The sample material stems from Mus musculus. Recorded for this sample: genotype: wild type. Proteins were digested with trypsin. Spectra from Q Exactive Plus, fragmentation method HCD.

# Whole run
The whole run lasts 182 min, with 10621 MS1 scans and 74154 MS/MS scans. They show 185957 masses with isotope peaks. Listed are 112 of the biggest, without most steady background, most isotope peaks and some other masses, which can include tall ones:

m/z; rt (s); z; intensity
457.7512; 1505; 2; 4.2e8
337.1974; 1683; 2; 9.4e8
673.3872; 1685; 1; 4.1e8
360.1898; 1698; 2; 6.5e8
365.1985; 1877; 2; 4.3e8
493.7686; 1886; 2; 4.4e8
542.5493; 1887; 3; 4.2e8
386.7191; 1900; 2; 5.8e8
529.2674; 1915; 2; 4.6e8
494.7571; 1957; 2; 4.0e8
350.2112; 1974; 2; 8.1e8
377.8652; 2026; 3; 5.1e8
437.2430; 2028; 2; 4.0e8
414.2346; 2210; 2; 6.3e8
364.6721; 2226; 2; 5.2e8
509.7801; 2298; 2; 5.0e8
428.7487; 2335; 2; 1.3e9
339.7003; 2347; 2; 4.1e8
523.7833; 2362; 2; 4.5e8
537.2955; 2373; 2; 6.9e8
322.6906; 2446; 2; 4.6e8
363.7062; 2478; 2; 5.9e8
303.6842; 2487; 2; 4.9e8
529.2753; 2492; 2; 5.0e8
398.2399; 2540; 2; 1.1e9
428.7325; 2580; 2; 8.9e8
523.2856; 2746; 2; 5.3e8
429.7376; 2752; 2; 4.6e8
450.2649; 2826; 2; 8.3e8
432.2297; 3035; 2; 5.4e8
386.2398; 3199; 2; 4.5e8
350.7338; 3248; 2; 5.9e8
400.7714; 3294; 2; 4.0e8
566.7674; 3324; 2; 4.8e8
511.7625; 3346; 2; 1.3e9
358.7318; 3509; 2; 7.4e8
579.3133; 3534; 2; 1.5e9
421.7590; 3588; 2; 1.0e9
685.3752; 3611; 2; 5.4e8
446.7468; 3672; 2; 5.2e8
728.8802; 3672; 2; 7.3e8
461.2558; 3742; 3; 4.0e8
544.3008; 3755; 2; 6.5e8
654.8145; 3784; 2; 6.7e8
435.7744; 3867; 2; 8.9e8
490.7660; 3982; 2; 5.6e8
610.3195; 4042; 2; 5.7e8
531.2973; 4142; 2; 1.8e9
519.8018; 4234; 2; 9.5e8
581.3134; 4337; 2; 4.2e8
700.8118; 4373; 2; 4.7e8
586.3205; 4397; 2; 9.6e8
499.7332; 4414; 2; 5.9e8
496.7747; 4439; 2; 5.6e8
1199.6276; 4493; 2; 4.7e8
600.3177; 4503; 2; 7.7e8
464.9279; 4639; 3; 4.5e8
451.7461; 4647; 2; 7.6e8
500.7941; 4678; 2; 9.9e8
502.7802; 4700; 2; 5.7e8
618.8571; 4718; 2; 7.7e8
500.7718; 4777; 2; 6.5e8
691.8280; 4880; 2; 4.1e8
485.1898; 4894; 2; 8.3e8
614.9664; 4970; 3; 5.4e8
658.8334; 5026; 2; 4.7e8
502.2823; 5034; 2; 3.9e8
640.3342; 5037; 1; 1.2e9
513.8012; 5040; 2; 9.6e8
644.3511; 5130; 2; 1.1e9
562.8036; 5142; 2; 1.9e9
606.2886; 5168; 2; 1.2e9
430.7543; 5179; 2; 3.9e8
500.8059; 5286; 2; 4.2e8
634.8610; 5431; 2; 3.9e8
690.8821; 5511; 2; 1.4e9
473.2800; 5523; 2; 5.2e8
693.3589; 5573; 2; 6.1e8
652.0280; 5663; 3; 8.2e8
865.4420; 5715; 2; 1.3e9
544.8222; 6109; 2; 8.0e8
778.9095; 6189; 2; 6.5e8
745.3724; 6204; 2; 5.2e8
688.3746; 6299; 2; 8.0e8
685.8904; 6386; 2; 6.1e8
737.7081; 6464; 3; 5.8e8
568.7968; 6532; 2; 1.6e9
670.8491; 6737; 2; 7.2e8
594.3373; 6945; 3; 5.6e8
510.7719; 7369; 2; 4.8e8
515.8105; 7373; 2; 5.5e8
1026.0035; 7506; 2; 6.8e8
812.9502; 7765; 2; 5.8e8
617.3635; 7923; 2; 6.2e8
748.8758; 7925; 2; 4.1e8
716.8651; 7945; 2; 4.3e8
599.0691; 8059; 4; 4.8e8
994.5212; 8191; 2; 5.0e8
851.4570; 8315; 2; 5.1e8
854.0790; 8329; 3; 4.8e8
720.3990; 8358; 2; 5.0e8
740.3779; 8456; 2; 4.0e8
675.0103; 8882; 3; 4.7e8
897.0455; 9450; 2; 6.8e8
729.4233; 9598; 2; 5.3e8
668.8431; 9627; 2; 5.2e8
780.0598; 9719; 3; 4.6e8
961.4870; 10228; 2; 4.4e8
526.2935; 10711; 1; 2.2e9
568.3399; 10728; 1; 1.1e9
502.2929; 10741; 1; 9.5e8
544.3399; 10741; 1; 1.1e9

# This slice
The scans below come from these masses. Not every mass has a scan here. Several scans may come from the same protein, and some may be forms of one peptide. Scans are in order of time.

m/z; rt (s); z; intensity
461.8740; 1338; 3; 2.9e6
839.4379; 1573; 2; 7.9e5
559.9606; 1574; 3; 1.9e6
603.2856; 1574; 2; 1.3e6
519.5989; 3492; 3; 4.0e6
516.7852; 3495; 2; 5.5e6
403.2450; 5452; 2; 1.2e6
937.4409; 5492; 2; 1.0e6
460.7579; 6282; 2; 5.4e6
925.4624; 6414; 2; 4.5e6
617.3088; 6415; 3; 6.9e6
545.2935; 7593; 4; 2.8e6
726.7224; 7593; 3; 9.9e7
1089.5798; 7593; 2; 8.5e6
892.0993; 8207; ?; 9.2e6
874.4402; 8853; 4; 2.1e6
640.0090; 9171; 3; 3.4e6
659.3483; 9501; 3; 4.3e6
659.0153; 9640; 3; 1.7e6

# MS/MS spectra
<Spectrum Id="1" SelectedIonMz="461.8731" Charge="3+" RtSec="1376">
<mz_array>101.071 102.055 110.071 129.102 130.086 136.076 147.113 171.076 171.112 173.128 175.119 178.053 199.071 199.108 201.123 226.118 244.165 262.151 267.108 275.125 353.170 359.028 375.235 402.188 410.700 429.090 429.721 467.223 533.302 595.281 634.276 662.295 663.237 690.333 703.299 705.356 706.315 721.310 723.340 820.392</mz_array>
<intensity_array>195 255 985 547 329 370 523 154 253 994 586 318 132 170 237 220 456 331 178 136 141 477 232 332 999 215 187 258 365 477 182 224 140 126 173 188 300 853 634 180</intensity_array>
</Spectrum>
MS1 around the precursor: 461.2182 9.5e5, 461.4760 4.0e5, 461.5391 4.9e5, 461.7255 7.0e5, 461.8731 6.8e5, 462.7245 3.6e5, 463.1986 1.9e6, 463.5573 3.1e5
Top hit: unidentified

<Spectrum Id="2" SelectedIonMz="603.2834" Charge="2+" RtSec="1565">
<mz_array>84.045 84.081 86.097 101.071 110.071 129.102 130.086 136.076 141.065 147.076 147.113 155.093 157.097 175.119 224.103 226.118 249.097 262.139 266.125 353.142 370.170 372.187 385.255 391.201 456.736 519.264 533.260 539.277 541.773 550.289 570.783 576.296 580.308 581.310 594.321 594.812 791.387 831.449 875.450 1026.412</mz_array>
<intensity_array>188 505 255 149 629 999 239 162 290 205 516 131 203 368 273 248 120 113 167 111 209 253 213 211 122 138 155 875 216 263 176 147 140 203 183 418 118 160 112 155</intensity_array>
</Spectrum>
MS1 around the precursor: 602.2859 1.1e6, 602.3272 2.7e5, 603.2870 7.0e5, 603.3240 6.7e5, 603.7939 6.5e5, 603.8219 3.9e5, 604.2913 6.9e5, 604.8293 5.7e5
Top hit: GVEESQAAASEK
Estimated probability: 90%
Fragment annotation: {"imm. E-H2O": 84.045, "imm. K-NH3": 84.081, "imm. Q": 101.071, "a2": 129.102, "y1-NH3": 130.086, "y1": 147.113, "b2": 157.097, "y6": 576.296, "y8": 791.387}

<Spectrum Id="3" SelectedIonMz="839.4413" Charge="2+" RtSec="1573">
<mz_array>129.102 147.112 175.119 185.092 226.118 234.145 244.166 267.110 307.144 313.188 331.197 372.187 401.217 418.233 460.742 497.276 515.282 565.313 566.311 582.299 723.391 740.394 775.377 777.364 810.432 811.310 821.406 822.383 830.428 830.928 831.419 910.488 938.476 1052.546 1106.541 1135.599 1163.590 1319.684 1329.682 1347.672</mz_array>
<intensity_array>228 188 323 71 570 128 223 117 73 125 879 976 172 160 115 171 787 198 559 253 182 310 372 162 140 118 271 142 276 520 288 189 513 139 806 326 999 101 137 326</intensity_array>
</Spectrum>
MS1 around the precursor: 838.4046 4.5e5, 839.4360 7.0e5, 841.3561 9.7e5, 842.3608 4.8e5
Top hit: RGAHTTVSQPQPSPSK
Estimated probability: 99%
Fragment annotation: {"y1-H2O": 129.102, "y1": 147.112, "PS internal": 185.092, "QP internal": 226.118, "y2": 234.145, "y3-H2O": 313.188, "y3": 331.197, "y4": 418.233, "b9-H2O(2+)": 460.742, "y5-H2O": 497.276, "y5": 515.282, "b11(2+)": 582.299, "b7": 723.391, "y7": 740.394, "b8": 810.432, "precursor-H2O(2+)": 830.428, "precursor-NH3(2+)": 830.928, "a9": 910.488, "b9": 938.476, "a11": 1135.599, "b11": 1163.590, "a13": 1319.684, "b13-H2O": 1329.682, "b13": 1347.672}

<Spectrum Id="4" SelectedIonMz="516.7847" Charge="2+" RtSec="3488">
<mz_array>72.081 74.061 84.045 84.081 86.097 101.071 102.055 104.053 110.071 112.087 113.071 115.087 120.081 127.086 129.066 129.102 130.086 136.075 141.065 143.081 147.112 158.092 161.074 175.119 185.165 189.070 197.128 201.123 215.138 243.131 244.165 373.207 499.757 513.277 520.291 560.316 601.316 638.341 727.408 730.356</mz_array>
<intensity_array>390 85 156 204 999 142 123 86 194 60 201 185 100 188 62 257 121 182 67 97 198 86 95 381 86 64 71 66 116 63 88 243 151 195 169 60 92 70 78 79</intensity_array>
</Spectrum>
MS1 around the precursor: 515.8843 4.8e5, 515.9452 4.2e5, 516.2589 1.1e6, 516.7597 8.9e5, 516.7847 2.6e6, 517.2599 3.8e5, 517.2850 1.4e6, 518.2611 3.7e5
Top hit: no reliable match

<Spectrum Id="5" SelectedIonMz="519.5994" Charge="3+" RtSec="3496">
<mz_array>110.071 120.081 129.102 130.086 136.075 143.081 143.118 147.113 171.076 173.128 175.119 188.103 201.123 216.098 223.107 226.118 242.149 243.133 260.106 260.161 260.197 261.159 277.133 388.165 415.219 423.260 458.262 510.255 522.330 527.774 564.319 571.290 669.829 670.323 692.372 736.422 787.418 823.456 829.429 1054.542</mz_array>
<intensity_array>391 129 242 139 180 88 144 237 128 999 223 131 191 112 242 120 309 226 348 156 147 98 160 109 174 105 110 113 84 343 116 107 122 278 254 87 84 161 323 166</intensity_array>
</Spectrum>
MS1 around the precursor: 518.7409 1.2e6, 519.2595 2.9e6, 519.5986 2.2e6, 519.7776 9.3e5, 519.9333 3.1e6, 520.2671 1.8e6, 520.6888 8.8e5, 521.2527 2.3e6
Top hit: SLQSSPQHQELFR
Estimated probability: 99%
Fragment annotation: {"imm. H": 110.071, "imm. F": 120.081, "a2": 173.128, "y1": 175.119, "QS-CO internal": 188.103, "b2": 201.123, "QS internal": 216.098, "PQ internal": 226.118, "LQ internal": 242.149, "EL internal": 243.133, "LF internal": 261.159, "y6(2+)": 415.219, "y8(2+)": 527.774, "y9(2+)": 571.290, "y11-H2O(2+)": 669.829, "y11-NH3(2+)": 670.323, "y5": 692.372, "y6": 829.429, "y8": 1054.542}

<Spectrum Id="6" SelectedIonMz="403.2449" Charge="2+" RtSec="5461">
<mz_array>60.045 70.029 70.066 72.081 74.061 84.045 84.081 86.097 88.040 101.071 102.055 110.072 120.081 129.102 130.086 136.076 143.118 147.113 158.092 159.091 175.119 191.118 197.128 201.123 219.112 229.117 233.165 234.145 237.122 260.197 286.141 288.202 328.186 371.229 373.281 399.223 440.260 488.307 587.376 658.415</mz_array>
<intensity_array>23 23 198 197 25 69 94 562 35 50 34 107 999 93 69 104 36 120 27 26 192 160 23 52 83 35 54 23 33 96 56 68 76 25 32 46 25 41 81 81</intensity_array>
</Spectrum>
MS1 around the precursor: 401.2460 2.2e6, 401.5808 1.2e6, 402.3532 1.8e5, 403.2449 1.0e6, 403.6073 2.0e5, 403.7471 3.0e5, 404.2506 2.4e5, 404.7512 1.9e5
Top hit: FAVDIIK
Estimated probability: 99%
Fragment annotation: {"imm. V": 72.081, "imm. K-NH3": 84.081, "imm. L/I": 86.097, "imm. D": 88.040, "imm. F": 120.081, "y1-H2O": 129.102, "y1-NH3": 130.086, "y1": 147.113, "a2": 191.118, "DI-CO internal": 201.123, "b2": 219.112, "DI internal": 229.117, "y2": 260.197, "AVD internal": 286.141, "VDI internal": 328.186, "y3": 373.281, "AVDI internal": 399.223, "y4": 488.307, "y5": 587.376, "y6": 658.415}

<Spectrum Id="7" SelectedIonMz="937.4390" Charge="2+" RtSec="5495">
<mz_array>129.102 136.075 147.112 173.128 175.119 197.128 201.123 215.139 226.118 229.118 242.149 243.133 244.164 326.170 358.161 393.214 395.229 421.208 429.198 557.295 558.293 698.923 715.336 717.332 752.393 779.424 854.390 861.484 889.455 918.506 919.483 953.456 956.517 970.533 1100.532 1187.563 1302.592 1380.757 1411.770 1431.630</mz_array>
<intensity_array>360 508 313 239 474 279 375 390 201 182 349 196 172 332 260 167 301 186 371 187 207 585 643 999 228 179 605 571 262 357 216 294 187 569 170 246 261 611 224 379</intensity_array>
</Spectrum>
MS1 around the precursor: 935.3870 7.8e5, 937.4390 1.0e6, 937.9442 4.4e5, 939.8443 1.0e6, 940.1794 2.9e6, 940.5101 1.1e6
Top hit: EITVEDSFVHPANEMR
Estimated probability: 99%
Fragment annotation: {"y1": 175.119, "a2": 215.139, "b2": 243.133, "b3-H2O": 326.170, "y6": 717.332, "y7": 854.390, "y8": 953.456, "y9": 1100.532, "y10": 1187.563, "y11": 1302.592, "y12": 1431.630}

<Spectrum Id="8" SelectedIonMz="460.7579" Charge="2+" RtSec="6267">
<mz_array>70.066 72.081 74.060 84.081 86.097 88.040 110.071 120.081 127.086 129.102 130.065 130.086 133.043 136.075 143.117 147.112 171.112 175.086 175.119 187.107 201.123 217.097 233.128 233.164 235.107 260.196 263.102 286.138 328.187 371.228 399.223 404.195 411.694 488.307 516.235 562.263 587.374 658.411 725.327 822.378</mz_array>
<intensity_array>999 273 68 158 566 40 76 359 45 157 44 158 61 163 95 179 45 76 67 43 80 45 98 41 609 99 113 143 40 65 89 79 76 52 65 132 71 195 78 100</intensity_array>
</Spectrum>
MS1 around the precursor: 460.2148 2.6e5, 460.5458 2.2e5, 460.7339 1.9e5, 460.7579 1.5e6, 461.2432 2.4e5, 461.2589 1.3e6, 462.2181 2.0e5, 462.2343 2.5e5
Compared with scan 6, this peptide measures about 115.03 Da heavier. Shared peaks include scan 6's y1, y2, y4, y5 and y6.
Top hit: DFAVDIIK
Estimated probability: 99%
Fragment annotation: {"imm. V": 72.081, "imm. K-NH3": 84.081, "imm. L/I": 86.097, "a1": 88.040, "imm. F": 120.081, "y1-H2O": 129.102, "y1-NH3": 130.086, "AV-CO internal": 143.117, "y1": 147.112, "AV internal": 171.112, "a2": 235.107, "y2": 260.196, "b2": 263.102, "AVD internal": 286.138, "VDI internal": 328.187, "AVDI internal": 399.223, "y4": 488.307, "y5": 587.374, "y6": 658.411}

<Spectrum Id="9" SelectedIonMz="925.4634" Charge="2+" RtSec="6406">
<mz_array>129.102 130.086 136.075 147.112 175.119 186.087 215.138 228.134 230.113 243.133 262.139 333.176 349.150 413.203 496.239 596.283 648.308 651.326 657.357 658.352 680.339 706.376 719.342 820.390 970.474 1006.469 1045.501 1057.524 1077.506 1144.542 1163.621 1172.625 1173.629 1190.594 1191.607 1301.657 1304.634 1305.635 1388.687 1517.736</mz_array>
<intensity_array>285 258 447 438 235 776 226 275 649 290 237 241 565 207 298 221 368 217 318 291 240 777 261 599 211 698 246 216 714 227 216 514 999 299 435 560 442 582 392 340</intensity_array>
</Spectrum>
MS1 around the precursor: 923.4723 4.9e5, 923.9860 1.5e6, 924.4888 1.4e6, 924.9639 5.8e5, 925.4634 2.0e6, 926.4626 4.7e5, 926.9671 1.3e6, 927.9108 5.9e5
Top hit: GQYISPFHDVPIYADK
Estimated probability: 99%
Fragment annotation: {"y1-H2O": 129.102, "y1-NH3": 130.086, "imm. Y": 136.075, "y1": 147.112, "b2": 186.087, "y2": 262.139, "y3": 333.176, "b3": 349.150, "y4": 496.239, "PFHDV internal": 596.283, "y11(2+)": 651.326, "y6": 706.376, "y9": 1057.524, "b10": 1144.542, "y11": 1301.657, "y12": 1388.687, "b13": 1517.736}

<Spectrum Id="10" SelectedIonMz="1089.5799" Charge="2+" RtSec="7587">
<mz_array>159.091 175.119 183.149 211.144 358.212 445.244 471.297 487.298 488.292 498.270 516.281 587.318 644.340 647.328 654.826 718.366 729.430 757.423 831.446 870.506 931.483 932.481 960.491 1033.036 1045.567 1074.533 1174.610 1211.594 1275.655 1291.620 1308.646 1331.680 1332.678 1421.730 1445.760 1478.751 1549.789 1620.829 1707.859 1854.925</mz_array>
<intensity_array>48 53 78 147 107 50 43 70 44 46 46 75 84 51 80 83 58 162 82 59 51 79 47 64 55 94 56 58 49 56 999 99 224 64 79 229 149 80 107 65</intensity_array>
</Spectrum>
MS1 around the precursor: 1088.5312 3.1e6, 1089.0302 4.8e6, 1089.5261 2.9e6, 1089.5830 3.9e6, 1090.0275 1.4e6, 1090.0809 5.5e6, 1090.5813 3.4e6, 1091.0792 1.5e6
Top hit: IPIFSAAGLPHNEIAAQIC[Carbamidomethyl]R
Estimated probability: 99%
Fragment annotation: {"y1": 175.119, "a2": 183.149, "b2": 211.144, "PIF internal": 358.212, "PIFS internal": 445.244, "b4": 471.297, "PIFSA internal": 516.281, "PIFSAA internal": 587.318, "y5": 647.328, "y11(2+)": 654.826, "y6": 718.366, "a8": 729.430, "b8": 757.423, "y7": 831.446, "b9": 870.506, "y8": 960.491, "y19(2+)": 1033.036, "y9": 1074.533, "y10": 1211.594, "y11-NH3": 1291.620, "y11": 1308.646, "y12": 1421.730, "y13": 1478.751, "y14": 1549.789, "y15": 1620.829, "y16": 1707.859, "y17": 1854.925}

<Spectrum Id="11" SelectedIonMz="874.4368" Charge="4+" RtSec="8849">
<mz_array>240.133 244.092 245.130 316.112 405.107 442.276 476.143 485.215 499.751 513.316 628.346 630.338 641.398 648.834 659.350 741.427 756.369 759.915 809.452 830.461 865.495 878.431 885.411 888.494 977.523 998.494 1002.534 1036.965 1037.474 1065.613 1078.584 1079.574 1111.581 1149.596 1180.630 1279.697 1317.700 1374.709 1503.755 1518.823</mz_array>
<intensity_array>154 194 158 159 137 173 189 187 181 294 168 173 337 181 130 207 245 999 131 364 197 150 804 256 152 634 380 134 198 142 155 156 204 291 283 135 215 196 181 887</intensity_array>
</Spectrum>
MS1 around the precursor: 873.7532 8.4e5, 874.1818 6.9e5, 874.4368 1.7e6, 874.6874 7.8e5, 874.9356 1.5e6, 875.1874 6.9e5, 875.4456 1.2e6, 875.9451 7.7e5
Top hit: no reliable match

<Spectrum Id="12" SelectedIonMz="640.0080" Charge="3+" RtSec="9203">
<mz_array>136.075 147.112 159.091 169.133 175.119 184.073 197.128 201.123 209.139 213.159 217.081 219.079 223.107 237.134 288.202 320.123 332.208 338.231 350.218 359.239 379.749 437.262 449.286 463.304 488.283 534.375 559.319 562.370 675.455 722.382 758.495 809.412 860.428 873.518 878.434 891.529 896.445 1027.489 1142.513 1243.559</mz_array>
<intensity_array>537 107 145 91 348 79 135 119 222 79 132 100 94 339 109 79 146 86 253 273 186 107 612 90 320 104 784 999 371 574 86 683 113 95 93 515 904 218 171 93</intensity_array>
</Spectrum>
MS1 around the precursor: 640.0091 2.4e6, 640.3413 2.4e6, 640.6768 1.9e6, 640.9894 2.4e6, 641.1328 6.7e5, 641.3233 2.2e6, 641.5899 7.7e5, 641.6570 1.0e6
Top hit: HVLVILTDMSSYAEALR
Estimated probability: 99%
Fragment annotation: {"imm. Y": 136.075, "y1": 175.119, "a2": 209.139, "VL internal": 213.159, "TD internal": 217.081, "MS internal": 219.079, "b2": 237.134, "y2": 288.202, "b3-H2O": 332.208, "b6(2+)": 338.231, "b3": 350.218, "y3": 359.239, "b7-H2O(2+)": 379.749, "b8-H2O(2+)": 437.262, "b4": 449.286, "y4": 488.283, "a5": 534.375, "y5": 559.319, "b5": 562.370, "b6": 675.455, "y6": 722.382, "b7-H2O": 758.495, "y7": 809.412, "b8-H2O": 873.518, "y8-H2O": 878.434, "b8": 891.529, "y8": 896.445, "y9": 1027.489, "y10": 1142.513, "y11": 1243.559}

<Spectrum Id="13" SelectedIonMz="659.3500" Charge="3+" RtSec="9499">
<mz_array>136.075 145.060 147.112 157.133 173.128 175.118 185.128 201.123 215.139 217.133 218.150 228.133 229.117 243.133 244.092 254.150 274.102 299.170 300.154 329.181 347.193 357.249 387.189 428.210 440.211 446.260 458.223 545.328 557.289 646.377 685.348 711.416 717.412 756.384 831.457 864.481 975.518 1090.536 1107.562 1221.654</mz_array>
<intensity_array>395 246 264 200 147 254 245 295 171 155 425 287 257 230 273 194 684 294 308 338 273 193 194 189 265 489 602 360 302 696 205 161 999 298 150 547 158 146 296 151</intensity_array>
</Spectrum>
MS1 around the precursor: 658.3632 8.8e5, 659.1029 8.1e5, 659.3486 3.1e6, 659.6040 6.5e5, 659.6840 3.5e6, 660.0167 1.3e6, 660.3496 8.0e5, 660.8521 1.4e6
Top hit: SGELAVQALDQFATVVEAK
Estimated probability: 99%
Fragment annotation: {"b2": 145.060, "y1": 147.112, "LA-CO internal": 157.133, "LA internal": 185.128, "y2-NH3": 201.123, "EL-CO internal": 215.139, "y2": 218.150, "VQ internal": 228.133, "LD internal": 229.117, "EL internal": 243.133, "DQ internal": 244.092, "b3": 274.102, "AVQ internal": 299.170, "GEL internal": 300.154, "y3-H2O": 329.181, "y3": 347.193, "b4": 387.189, "QALD internal": 428.210, "b5-H2O": 440.211, "y4": 446.260, "b5": 458.223, "y5": 545.328, "b6": 557.289, "y6": 646.377, "b7": 685.348, "y7": 717.412, "b8": 756.384, "y8": 864.481, "y9-NH3": 975.518, "y10-NH3": 1090.536, "y10": 1107.562}

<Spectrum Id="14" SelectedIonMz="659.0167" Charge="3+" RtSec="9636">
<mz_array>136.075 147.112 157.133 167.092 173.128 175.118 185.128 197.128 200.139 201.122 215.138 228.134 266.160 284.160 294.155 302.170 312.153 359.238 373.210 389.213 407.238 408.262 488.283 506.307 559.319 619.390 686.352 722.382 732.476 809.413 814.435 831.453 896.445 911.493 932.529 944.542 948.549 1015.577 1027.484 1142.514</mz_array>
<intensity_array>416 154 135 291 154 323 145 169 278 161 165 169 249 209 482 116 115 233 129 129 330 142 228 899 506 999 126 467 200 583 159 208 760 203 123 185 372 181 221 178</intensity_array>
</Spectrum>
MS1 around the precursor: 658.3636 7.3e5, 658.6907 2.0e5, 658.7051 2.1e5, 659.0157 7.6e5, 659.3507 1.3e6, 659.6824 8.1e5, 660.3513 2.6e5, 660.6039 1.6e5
Top hit: H[Carbamidomethyl]VLVILTDMSSYAEALR
Estimated probability: 40%
Alternatives: [Carbamidomethyl]-HVLVILTDMSSYAEALR [30%]
The fragments leave the site open.
Fragment annotation for the leading candidate: {"imm. Y": 136.075, "AL-CO internal": 157.133, "a1": 167.092, "y1": 175.118, "AL internal": 185.128, "LT-H2O internal": 197.128, "LT internal": 215.138, "a2": 266.160, "b2": 294.155, "y3": 359.238, "b3": 407.238, "b7-H2O(2+)": 408.262, "y4": 488.283, "b4": 506.307, "y5": 559.319, "b5": 619.390, "y6": 722.382, "b6": 732.476, "y7": 809.413, "y8": 896.445, "b8": 948.549, "y9": 1027.484, "y10": 1142.514}

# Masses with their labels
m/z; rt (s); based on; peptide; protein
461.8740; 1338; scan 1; no label; -
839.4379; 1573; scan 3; RGAHTTVSQPQPSPSK; Nckipsd
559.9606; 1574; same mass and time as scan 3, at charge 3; RGAHTTVSQPQPSPSK; Nckipsd
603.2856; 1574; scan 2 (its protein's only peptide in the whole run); GVEESQAAASEK; Tmed8 (rests on one peptide)
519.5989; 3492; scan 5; SLQSSPQHQELFR; Acadvl
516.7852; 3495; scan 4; no label; -
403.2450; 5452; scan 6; FAVDIIK; Ppa1
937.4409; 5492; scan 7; EITVEDSFVHPANEMR; Lrrc7
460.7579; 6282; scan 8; DFAVDIIK; Ppa1
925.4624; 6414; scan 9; GQYISPFHDVPIYADK; Ppa1
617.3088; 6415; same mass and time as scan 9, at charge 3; GQYISPFHDVPIYADK; Ppa1
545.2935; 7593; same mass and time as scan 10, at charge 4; IPIFSAAGLPHNEIAAQIC[Carbamidomethyl]R; Atp6v1b2 (or a close relative)
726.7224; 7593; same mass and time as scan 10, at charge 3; IPIFSAAGLPHNEIAAQIC[Carbamidomethyl]R; Atp6v1b2 (or a close relative)
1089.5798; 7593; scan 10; IPIFSAAGLPHNEIAAQIC[Carbamidomethyl]R; Atp6v1b2 (or a close relative)
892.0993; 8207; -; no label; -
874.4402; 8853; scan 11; no label; -
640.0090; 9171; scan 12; HVLVILTDMSSYAEALR; Atp6v1b2 (or a close relative)
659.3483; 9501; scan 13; SGELAVQALDQFATVVEAK; Acadvl
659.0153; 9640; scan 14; H[Carbamidomethyl]VLVILTDMSSYAEALR (only a guess); Atp6v1b2 (or a close relative), if the peptide is right

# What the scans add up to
- Scans 5 and 13: 2 peptides of Very long-chain specific acyl-CoA dehydrogenase, mitochondrial (Acadvl, P50544). These scans cover residues 533-551 and 621-633 of its 656 residues.
- Scans 6, 8 and 9: 3 peptides of Inorganic pyrophosphatase (Ppa1, Q9D819). These scans cover residues 26-41 and 214-221 of its 289 residues.
- Scans 10 and 12: 2 peptides of V-type proton ATPase subunit B, brain isoform (Atp6v1b2, P62814). These scans cover residues 189-208 and 292-308 of its 511 residues. Each could also come from a close relative. Scan 14 may belong here too.